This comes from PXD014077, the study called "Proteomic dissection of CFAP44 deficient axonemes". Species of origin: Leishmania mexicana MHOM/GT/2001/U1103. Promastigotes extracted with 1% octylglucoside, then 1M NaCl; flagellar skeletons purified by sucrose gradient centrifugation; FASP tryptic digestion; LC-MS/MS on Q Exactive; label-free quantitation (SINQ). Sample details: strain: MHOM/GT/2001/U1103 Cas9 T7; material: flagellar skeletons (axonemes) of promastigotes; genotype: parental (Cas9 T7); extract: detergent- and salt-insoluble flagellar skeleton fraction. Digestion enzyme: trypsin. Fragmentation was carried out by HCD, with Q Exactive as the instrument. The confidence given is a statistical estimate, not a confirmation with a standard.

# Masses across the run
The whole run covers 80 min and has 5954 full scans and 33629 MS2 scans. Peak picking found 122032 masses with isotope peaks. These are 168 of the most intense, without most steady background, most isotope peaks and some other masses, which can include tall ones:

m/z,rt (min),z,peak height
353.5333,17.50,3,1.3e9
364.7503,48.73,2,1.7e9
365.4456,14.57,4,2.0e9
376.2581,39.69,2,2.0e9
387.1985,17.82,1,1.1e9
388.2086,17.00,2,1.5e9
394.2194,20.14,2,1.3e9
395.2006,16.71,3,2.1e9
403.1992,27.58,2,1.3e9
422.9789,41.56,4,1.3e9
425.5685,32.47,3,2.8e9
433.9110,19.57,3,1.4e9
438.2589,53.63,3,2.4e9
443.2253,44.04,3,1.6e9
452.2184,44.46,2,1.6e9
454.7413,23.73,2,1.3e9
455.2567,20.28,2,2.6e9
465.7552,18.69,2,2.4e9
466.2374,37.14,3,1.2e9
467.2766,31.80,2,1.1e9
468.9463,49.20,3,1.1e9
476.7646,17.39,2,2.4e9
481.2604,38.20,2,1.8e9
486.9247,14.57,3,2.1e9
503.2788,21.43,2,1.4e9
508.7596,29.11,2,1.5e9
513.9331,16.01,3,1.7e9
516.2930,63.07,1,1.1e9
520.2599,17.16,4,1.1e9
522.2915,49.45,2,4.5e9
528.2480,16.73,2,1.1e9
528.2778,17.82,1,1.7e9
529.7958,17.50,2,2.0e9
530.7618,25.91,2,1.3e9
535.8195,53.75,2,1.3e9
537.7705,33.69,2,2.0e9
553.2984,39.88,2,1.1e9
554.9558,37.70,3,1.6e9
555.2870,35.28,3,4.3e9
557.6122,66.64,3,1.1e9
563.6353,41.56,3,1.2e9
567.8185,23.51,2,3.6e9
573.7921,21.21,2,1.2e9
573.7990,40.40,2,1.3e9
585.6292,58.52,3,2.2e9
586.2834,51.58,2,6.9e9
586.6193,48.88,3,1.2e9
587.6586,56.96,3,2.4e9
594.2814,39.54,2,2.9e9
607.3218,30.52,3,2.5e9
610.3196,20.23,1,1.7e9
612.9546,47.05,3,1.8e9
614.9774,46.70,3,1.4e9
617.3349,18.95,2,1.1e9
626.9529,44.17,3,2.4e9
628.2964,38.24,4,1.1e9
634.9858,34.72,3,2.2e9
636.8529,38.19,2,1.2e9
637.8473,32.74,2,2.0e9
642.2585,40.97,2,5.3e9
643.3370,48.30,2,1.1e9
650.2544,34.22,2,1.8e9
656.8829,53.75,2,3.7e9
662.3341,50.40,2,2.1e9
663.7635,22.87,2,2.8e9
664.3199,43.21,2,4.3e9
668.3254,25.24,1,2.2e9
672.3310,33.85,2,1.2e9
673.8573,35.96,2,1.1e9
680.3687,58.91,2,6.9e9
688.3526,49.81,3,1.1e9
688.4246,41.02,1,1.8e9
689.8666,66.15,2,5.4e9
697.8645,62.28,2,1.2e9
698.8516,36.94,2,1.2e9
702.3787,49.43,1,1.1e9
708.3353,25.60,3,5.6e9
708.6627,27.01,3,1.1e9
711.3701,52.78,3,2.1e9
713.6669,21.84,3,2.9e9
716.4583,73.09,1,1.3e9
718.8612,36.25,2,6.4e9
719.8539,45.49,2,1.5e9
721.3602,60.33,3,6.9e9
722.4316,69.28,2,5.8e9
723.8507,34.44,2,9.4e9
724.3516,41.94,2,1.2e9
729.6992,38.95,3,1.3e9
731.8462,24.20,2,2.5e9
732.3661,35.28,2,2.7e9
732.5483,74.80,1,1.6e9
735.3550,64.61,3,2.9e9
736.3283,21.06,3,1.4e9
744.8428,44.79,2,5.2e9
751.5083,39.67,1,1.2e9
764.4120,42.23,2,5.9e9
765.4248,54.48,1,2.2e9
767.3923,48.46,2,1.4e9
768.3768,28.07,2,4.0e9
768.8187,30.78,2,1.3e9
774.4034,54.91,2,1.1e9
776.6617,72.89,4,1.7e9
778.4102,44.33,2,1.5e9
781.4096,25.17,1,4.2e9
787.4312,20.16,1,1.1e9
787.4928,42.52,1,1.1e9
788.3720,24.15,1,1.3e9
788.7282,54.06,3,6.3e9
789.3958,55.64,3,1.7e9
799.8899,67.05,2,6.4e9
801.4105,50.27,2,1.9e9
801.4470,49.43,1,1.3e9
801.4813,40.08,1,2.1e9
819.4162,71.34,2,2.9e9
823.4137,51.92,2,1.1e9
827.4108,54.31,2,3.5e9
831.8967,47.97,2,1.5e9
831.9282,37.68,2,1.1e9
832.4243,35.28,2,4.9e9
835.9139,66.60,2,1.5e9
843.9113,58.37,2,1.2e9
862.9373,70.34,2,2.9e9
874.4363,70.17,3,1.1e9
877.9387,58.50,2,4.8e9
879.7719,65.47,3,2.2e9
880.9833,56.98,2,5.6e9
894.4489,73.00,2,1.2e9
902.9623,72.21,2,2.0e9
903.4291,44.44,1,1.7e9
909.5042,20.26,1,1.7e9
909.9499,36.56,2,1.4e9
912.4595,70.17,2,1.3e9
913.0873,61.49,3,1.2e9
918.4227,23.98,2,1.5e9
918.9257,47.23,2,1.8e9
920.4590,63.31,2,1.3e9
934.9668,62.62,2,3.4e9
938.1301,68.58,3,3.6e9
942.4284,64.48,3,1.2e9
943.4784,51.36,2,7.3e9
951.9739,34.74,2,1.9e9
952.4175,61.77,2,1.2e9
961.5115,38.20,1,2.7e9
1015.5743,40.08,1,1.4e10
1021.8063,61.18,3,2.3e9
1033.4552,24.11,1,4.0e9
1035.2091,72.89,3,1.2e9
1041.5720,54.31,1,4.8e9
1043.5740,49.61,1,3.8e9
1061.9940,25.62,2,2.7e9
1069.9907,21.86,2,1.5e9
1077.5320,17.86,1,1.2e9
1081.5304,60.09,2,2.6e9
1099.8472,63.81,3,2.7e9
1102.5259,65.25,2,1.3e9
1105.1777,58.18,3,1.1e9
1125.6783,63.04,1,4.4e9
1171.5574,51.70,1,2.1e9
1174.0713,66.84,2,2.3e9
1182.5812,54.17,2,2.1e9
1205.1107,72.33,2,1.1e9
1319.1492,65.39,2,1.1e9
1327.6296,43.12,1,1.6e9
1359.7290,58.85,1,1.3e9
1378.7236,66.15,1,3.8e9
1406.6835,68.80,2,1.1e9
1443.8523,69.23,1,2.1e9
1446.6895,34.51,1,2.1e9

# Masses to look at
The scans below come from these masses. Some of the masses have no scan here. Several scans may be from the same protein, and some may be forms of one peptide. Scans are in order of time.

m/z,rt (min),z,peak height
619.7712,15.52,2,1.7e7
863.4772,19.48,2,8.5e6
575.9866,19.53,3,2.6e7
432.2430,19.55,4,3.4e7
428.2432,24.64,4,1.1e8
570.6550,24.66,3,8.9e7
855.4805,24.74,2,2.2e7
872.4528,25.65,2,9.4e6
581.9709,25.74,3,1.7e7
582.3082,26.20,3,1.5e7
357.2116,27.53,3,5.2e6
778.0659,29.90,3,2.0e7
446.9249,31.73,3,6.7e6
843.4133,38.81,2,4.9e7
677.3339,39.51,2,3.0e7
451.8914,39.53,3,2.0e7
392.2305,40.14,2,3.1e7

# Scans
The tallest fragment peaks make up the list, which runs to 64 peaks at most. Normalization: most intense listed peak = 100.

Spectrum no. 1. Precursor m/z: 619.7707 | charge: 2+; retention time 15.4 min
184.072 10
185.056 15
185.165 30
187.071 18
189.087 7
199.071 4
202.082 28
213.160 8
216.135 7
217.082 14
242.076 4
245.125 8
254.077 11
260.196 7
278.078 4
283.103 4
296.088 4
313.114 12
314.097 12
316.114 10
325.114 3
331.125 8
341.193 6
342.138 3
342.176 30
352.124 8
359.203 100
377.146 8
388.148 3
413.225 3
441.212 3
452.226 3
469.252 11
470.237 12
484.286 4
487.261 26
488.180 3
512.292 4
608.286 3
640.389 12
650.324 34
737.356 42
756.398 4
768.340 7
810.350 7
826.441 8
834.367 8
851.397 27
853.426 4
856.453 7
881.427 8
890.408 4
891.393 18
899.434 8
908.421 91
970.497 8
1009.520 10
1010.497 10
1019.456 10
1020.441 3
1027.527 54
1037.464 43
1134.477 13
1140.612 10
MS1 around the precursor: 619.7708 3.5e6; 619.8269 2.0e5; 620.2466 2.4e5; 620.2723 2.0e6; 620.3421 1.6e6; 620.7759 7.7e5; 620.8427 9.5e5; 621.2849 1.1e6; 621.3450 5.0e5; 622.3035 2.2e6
Possible identities:
#1 NSEGNSYQPSR: 0.90
Ion assignments: 184.072: b2-H2O; 185.056: b2-NH3; 187.071: int EG; 189.087: int SE-CO; 199.071: int SE-H2O; 202.082: b2; 217.082: int SE; 245.125: y2-NH3; 313.114: b3-H2O; 314.097: b3-NH3; 331.125: b3; 341.193: y3-H2O; 342.176: y3-NH3; 359.203: y3; 388.148: b4; 469.252: y4-H2O; 470.237: y4-NH3; 487.261: y4; 650.324: y5; 737.356: y6; 834.367: y7-NH3; 851.397: y7; 890.408: y8-H2O; 891.393: y8-NH3; 908.421: y8; 1019.456: y9-H2O; 1020.441: y9-NH3; 1037.464: y9

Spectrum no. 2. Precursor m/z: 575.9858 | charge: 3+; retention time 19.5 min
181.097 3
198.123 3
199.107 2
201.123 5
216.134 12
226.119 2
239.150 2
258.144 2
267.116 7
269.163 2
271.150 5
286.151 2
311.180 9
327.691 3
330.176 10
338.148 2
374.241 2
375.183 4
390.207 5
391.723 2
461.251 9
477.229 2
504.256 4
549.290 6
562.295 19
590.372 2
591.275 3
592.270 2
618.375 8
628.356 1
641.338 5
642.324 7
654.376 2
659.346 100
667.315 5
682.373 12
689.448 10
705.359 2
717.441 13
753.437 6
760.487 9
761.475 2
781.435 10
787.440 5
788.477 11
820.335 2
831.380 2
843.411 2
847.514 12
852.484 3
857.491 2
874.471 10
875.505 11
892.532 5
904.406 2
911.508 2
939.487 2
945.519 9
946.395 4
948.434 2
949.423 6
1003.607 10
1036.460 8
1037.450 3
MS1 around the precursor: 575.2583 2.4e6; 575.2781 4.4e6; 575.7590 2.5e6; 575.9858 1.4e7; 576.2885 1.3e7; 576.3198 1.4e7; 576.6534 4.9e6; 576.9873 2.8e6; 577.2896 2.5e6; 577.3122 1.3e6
Possible identities:
#1 AM[Oxidation]RPPLVASKPTASQR: 0.99
Ion assignments: 181.097: int PT-H2O; 198.123: int SK-H2O; 199.107: int PT; 216.134: int SK; 258.144: int VAS; 286.151: y2-NH3; 311.180: b3-CH4SO; 330.176: y6(2+); 375.183: b3; 390.207: y3; 461.251: y4; 562.295: y5; 618.375: b6-CH4SO; 641.338: y6-H2O; 642.324: y6-NH3; 654.376: a6; 659.346: y6; 682.373: b6; 717.441: b7-CH4SO; 781.435: b7; 787.440: y7; 788.477: b8-CH4SO; 852.484: b8; 874.471: y8; 875.505: b9-CH4SO; 945.519: y9; 1003.607: b10-CH4SO

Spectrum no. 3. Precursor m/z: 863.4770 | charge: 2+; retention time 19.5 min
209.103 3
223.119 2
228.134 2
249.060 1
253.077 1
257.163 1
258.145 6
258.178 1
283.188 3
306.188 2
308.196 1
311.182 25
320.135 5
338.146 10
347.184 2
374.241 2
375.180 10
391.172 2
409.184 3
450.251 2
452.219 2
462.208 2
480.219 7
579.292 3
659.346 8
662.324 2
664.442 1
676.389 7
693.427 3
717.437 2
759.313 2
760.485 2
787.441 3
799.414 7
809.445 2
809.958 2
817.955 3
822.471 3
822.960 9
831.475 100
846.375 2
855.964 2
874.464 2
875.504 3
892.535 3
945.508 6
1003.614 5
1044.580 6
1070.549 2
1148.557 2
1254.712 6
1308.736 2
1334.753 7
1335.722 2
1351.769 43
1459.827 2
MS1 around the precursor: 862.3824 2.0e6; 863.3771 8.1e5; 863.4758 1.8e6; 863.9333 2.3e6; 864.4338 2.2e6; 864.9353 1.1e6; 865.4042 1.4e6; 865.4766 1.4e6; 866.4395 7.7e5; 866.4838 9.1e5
The same neutral mass as scan 2, at another charge and at about the same time. The peaks in common include that scan's b3, y6, y7, y8 and y9.
Possible identities:
#1 AM[Oxidation]RPPLVASKPTASQR: 0.90
Ion assignments: 258.145: int VAS; 308.196: int PPL; 311.182: b3-CH4SO; 347.184: a3; 375.180: b3; 659.346: y6; 676.389: y13(2+); 717.437: b7-CH4SO; 787.441: y7; 831.475: prec-CH4SO(2+); 874.464: y8; 875.504: b9-CH4SO; 945.508: y9; 1044.580: y10; 1254.712: y12; 1334.753: y13-NH3; 1351.769: y13
Further peaks fit a co-eluting peptide: EAHAAVTQNC[Carbamidomethyl]ATVVQK, charge 2, m/z 863.93; its peaks: 338.146: b3; 374.241: y3; 409.184: b4; 480.219: b5; 579.292: b6

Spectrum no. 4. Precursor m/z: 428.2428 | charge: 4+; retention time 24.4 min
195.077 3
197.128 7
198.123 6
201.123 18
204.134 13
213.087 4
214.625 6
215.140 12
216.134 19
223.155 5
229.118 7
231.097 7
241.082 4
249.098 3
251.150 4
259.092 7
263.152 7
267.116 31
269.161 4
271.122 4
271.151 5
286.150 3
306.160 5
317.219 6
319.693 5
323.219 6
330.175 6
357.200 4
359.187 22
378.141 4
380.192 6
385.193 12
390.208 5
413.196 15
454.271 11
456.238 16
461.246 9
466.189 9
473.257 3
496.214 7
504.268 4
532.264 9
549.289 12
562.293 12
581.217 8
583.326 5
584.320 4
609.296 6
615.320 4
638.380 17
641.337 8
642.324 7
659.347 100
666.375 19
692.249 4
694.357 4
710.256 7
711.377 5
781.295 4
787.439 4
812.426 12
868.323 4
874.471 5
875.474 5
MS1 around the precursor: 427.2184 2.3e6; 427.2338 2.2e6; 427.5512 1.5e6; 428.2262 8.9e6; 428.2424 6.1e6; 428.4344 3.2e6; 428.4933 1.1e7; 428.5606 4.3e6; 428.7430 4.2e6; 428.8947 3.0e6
Relative to scan 2, the neutral mass is about 15.99 Da lighter. Shared peaks include scan 2's y3, y4, y5, y6, y6(2+), y7 and y8. Moved by the same mass: scan 2's b3 to 359.187, b6 to 666.375.
Possible identities:
#1 AMRPPLVASKPTASQR: 0.99
Ion assignments: 263.152: y7(3+); 286.150: y2-NH3; 330.175: y6(2+); 359.187: b3; 390.208: y3; 456.238: b4; 461.246: y4; 473.257: y9(2+); 562.293: y5; 638.380: a6; 641.337: y6-H2O; 642.324: y6-NH3; 659.347: y6; 666.375: b6; 787.439: y7; 874.471: y8; 875.474: y8 13C

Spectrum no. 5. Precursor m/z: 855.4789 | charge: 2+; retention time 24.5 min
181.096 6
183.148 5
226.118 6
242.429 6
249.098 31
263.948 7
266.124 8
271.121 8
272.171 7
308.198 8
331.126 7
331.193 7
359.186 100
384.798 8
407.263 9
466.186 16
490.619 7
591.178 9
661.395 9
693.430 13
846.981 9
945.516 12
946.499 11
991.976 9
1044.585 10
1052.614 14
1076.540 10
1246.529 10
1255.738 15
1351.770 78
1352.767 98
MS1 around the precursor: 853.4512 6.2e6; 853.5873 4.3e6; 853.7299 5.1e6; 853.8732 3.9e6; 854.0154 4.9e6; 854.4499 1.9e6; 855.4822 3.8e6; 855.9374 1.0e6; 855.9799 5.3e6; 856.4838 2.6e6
Relative to scan 3, the neutral mass is about 16.00 Da lighter. Recurring here: scan 3's y9, y10 and y13. Moved by the same mass: that scan's b3 to 359.186.
Possible identities:
#1 AMRPPLVASKPTASQR: 0.60
Ion assignments: 308.198: int PPL; 331.193: a3; 359.186: b3; 407.263: int PPLV; 846.981: prec-NH3(2+); 945.516: y9; 1044.585: y10; 1351.770: y13; 1352.767: y13 13C

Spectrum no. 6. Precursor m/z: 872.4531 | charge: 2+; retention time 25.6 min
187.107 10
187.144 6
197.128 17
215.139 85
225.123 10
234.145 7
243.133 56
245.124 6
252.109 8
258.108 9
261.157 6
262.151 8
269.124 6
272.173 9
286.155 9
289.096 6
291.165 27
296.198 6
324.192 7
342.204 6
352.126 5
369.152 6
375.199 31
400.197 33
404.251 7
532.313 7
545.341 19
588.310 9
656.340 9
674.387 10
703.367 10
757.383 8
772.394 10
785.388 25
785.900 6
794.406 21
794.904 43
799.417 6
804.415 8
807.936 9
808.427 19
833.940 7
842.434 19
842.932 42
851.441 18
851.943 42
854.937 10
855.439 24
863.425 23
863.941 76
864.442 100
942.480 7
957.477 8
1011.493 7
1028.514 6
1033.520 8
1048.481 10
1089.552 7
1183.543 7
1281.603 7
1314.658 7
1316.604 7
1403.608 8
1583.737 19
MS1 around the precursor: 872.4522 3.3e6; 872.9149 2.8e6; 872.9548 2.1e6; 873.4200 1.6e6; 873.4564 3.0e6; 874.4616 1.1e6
Possible identities:
#1 EGALREEREEVLASR: 0.99
Ion assignments: 245.124: y2-NH3; 258.108: b3; 262.151: y2; 545.341: y5; 656.340: b6; 674.387: y6; 757.383: a7; 785.388: b7; 799.417: y14-NH3(2+); 807.936: y14(2+); 863.941: prec-NH3(2+); 864.442: prec-NH3(2+) 13C; 1281.603: b11-NH3

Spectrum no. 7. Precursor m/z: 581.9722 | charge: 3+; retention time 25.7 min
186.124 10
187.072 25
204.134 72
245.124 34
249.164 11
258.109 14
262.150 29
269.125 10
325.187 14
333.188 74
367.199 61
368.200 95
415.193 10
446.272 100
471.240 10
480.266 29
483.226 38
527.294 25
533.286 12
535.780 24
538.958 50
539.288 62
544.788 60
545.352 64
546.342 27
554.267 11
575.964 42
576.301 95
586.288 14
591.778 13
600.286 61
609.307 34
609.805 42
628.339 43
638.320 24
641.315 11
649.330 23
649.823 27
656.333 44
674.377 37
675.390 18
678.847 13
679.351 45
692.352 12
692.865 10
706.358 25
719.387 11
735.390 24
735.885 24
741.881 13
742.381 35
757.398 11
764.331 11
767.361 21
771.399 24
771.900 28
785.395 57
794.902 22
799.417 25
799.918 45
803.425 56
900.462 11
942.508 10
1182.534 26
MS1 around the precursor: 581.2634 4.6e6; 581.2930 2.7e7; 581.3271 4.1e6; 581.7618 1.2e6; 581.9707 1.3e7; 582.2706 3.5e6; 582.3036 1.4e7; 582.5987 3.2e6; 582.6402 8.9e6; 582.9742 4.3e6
Same neutral mass as scan 6, at another charge and at about the same time. Recurring here: scan 6's b3, b6, y2 and y6.
Possible identities:
#1 EGALREEREEVLASR: 0.99
Ion assignments: 187.072: b2; 245.124: y2-NH3; 258.109: b3; 262.150: y2; 333.188: y3; 415.193: int REE; 446.272: y4; 471.240: b8(2+); 480.266: y8(2+); 527.294: b5; 535.780: y9-H2O(2+); 538.958: y14(3+); 539.288: y14(3+) 13C; 544.788: y9(2+); 575.964: prec-H2O(3+); 576.301: prec-NH3(3+); 591.778: b10-NH3(2+); 600.286: b10(2+); 609.307: y10(2+); 609.805: y10(2+) 13C; 628.339: a6; 638.320: b6-H2O; 641.315: b11-NH3(2+); 649.823: b11(2+); 656.333: b6; 674.377: y6; 678.847: y11-NH3(2+); 706.358: b12(2+); 735.390: y12-NH3(2+); 735.885: y12-NH3(2+) 13C; 741.881: b13(2+); 767.361: b7-H2O; 785.395: b14(2+); 799.417: y14-NH3(2+); 799.918: y14-NH3(2+) 13C; 803.425: y7; 942.508: y8-NH3; 1182.534: b10-NH3

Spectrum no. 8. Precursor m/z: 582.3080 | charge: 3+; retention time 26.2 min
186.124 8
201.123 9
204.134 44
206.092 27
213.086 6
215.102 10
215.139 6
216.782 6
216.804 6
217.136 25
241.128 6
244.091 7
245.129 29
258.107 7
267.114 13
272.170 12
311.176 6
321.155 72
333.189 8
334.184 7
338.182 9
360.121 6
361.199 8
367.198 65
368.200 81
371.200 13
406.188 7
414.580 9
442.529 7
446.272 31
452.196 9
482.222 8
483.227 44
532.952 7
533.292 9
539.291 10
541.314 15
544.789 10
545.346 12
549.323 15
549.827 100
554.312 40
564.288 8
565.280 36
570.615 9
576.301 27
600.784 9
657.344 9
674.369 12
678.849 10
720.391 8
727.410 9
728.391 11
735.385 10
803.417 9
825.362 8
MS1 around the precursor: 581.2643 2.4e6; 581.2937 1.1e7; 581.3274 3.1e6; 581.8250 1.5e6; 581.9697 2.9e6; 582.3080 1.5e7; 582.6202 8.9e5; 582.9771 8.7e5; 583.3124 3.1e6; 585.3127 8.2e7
Possible identities:
#1 EGALREEREEVLASR selected as M+1: 0.65
Ion assignments: 245.129: y2-NH3; 258.107: b3; 333.189: y3; 446.272: y4; 544.789: y9(2+); 545.346: y5; 576.301: prec-NH3(3+); 657.344: y6-NH3; 678.849: y11-NH3(2+); 735.385: y12-NH3(2+); 803.417: y7

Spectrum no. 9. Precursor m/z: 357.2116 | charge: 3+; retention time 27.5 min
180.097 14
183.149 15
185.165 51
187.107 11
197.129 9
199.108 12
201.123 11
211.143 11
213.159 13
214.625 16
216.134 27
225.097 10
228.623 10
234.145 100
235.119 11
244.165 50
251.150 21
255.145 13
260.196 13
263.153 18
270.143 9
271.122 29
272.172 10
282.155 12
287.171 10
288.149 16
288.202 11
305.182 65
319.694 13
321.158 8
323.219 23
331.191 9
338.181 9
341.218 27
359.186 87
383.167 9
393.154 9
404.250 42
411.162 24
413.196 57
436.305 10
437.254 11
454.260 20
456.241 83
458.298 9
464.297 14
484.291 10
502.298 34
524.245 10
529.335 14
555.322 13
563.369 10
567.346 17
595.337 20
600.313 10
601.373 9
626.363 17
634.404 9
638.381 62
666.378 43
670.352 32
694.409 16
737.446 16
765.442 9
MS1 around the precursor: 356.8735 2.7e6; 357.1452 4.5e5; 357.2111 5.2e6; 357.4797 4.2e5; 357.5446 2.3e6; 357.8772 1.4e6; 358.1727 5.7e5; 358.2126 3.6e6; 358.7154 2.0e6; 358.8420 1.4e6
Compared with scan 4, this peptide measures about 640.33 Da lighter. Shared peaks include scan 4's b3, b4 and b6. Moved by the same mass: scan 4's y8 to 234.145 (y2 here).
Possible identities:
#1 AMRPPLVASK: 0.98
Ion assignments: 180.097: b3(2+); 216.134: y2-H2O; 228.623: b4(2+); 234.145: y2; 287.171: y3-H2O; 305.182: y3; 331.191: a3; 359.186: b3; 404.250: y4; 456.241: b4; 464.297: int RPPL; 638.381: a6; 666.378: b6; 694.409: y7-NH3; 737.446: a7; 765.442: b7

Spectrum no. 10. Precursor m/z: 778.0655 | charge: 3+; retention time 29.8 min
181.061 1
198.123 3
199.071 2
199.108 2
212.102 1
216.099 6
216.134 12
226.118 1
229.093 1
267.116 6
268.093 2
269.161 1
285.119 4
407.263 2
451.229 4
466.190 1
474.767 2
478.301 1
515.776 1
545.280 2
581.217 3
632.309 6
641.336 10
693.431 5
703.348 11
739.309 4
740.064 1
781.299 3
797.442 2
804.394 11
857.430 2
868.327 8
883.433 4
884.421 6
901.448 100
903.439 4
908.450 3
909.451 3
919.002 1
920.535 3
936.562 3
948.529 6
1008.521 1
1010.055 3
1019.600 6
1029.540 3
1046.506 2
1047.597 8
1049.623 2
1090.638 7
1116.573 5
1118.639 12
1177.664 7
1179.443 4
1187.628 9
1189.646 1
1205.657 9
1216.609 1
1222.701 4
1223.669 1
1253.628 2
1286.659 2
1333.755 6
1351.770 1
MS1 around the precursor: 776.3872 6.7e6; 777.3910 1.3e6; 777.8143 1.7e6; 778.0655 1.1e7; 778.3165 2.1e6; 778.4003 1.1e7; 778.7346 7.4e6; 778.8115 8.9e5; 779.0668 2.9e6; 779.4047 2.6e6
Possible identities:
#1 SQS[Phospho]LSRPPLVASKPTASQQNR: 0.90
#2 SQSLS[Phospho]RPPLVASKPTASQQNR: 0.05
Ion assignments, taking the likeliest candidate: 198.123: int SK-H2O; 199.071: b2-NH3; 199.108: int PT; 216.099: b2; 216.134: int SK; 285.119: b3-H3PO4; 407.263: int PPLV; 451.229: y8(2+); 474.767: b9-H3PO4(2+); 478.301: int PPLVA; 545.280: y4; 632.309: y5; 641.336: b6-H3PO4; 703.348: y6; 739.309: b6; 797.442: y15(2+); 804.394: y7; 883.433: y8-H2O; 884.421: y8-NH3; 901.448: y8; 919.002: y17(2+); 948.529: b9-H3PO4; 1010.055: y19-H3PO4(2+); 1029.540: y9; 1046.506: b9; 1047.597: b10-H3PO4; 1116.573: y10; 1118.639: b11-H3PO4; 1187.628: y11; 1205.657: b12-H3PO4; 1216.609: b11; 1286.659: y12; 1333.755: b13-H3PO4

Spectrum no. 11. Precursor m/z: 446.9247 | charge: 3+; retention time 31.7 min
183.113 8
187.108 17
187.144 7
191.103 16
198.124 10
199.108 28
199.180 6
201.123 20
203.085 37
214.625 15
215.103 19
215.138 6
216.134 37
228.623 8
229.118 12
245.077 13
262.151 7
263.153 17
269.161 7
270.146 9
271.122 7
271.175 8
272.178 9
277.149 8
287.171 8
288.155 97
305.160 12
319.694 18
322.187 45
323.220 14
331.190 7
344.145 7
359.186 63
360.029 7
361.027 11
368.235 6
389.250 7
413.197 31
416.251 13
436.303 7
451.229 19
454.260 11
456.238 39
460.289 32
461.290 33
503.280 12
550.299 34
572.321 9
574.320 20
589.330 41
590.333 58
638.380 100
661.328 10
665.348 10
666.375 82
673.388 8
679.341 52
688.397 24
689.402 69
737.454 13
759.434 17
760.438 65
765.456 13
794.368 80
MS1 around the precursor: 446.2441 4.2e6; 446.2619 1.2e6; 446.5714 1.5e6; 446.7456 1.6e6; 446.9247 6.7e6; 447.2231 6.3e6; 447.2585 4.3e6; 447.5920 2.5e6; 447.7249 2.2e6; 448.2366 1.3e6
Compared with scan 9, the neutral mass is about 269.14 Da heavier. Recurring here: scan 9's b3, b4, b4(2+) and b6. Moved by the same mass: that scan's y2 to 503.280 (y5 here), y3 to 574.320 (y6 here), y4 to 673.388 (y7 here).
Possible identities:
#1 AMRPPLVASKPTA: 0.99
Ion assignments: 191.103: y2; 203.085: b2; 228.623: b4(2+); 269.161: int ASK-H2O; 270.146: y3-H2O; 277.149: b5(2+); 287.171: int ASK; 288.155: y3; 331.190: a3; 359.186: b3; 416.251: y4; 456.238: b4; 503.280: y5; 574.320: y6; 638.380: a6; 666.375: b6; 673.388: y7

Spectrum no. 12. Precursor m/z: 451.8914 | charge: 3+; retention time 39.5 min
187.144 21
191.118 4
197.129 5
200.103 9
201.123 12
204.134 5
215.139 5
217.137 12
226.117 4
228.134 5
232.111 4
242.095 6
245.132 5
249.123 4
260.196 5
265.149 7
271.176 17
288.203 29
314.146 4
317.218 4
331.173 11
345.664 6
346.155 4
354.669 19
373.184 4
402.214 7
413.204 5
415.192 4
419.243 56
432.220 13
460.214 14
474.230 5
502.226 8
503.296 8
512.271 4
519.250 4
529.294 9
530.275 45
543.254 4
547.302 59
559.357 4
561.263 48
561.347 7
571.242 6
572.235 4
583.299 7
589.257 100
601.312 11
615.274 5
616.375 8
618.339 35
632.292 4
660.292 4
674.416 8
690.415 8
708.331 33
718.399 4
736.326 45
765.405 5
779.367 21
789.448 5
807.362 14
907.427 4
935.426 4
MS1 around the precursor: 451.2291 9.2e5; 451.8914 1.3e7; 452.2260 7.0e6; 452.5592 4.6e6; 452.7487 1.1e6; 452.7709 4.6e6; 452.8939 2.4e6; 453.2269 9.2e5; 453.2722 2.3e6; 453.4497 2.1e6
Possible identities:
#1 SSREEFAQMLR: 0.99
Ion assignments: 200.103: int AQ; 217.137: int ML-CO; 245.132: int ML; 271.176: y2-NH3; 288.203: y2; 314.146: b3-NH3; 331.173: b3; 373.184: int SRE; 402.214: y3-NH3; 415.192: int REE; 419.243: y3; 432.220: a4; 460.214: b4; 502.226: int SREE; 529.294: y4-H2O; 530.275: y4-NH3; 547.302: y4; 561.263: a5; 571.242: b5-H2O; 572.235: b5-NH3; 589.257: b5; 601.312: y5-NH3; 618.339: y5; 708.331: a6; 736.326: b6; 765.405: y6; 779.367: a7; 807.362: b7; 907.427: a8; 935.426: b8

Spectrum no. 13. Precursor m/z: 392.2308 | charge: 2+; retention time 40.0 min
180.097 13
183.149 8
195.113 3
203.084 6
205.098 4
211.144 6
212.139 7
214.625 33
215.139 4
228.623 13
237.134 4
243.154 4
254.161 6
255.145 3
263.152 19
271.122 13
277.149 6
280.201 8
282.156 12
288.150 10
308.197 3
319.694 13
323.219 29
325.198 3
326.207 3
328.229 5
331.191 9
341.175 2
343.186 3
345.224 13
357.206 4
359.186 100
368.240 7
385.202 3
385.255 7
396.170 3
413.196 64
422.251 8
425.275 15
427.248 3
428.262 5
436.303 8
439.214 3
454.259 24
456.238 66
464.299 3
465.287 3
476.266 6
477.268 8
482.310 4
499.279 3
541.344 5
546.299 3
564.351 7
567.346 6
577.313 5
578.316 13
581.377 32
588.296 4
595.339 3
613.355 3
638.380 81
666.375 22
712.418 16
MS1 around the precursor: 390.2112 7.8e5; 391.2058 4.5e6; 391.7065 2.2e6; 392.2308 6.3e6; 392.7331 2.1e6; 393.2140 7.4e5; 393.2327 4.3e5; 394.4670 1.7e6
Compared with scan 9, the neutral mass is about 286.17 Da lighter. Recurring here: scan 9's b3, b4, b4(2+) and b6.
Possible identities:
#1 AMRPPLV: 0.99
Ion assignments: 203.084: b2; 228.623: b4(2+); 277.149: b5(2+); 308.197: int PPL; 331.191: a3; 341.175: b3-H2O; 359.186: b3; 385.202: int MRP; 425.275: y4; 439.214: b4-NH3; 456.238: b4; 464.299: int RPPL; 564.351: y5-NH3; 581.377: y5; 638.380: a6; 666.375: b6; 712.418: y6

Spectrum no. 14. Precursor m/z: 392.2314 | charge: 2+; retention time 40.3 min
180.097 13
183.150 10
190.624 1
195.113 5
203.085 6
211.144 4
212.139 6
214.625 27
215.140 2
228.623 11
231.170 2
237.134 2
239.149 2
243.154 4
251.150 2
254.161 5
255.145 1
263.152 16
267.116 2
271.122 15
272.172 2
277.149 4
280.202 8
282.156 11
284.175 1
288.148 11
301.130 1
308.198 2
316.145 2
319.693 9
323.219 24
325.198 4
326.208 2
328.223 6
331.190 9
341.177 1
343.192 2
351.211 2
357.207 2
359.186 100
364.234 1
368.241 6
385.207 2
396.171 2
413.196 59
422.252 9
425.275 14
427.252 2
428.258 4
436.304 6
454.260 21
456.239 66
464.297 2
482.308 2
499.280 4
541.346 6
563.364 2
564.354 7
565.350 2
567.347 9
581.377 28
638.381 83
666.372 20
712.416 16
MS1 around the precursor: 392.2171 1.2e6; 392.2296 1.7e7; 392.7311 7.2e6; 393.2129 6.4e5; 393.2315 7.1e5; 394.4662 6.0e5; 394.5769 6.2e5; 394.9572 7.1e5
Same precursor as scan 13 and at about the same time. Shared peaks include scan 13's b3, b4, b4(2+), b5(2+), b6, y4, y5 and y6.
Possible identities:
#1 AMRPPLV: 0.99
Ion assignments: 183.150: int PL-CO; 195.113: int PP; 203.085: b2; 211.144: int PL; 228.623: b4(2+); 231.170: y2; 254.161: int RP; 277.149: b5(2+); 288.148: int MR; 308.198: int PPL; 328.223: y3; 331.190: a3; 341.177: b3-H2O; 351.211: int RPP; 359.186: b3; 425.275: y4; 456.239: b4; 464.297: int RPPL; 564.354: y5-NH3; 581.377: y5; 638.381: a6; 666.372: b6; 712.416: y6

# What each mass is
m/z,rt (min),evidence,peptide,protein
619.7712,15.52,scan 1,NSEGNSYQPSR,Uncharacterized protein (E9B483)
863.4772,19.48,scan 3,AM[Oxidation]RPPLVASKPTASQR,Uncharacterized protein (E9B483)
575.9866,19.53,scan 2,AM[Oxidation]RPPLVASKPTASQR,Uncharacterized protein (E9B483)
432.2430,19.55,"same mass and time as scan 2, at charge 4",AM[Oxidation]RPPLVASKPTASQR,Uncharacterized protein (E9B483)
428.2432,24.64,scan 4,AMRPPLVASKPTASQR,Uncharacterized protein (E9B483)
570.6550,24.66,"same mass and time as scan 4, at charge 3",AMRPPLVASKPTASQR,Uncharacterized protein (E9B483)
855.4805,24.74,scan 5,AMRPPLVASKPTASQR (uncertain),"Uncharacterized protein (E9B483), if the peptide is right"
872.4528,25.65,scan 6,EGALREEREEVLASR,Uncharacterized protein (E9B483)
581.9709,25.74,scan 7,EGALREEREEVLASR,Uncharacterized protein (E9B483)
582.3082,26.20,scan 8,EGALREEREEVLASR selected as M+1 (uncertain),"Uncharacterized protein (E9B483), if the peptide is right"
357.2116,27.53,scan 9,AMRPPLVASK,Uncharacterized protein (E9B483)
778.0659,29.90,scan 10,SQS[Phospho]LSRPPLVASKPTASQQNR (site uncertain),Uncharacterized protein (E9B483)
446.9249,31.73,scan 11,AMRPPLVASKPTA,Uncharacterized protein (E9B483)
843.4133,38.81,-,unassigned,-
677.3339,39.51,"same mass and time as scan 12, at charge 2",SSREEFAQMLR,Uncharacterized protein (E9B483)
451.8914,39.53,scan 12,SSREEFAQMLR,Uncharacterized protein (E9B483)
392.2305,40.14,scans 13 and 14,AMRPPLV,Uncharacterized protein (E9B483)

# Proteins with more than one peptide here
- Scans 1, 2, 3, 4, 6, 7, 9, 10, 11, 12, 13 and 14: 8 peptides of Uncharacterized protein (LMXM_32_2440, E9B483). These scans cover residues 390-405, 413-423 and 425-471 of its 502 residues. Scans 5 and 8 may belong here too.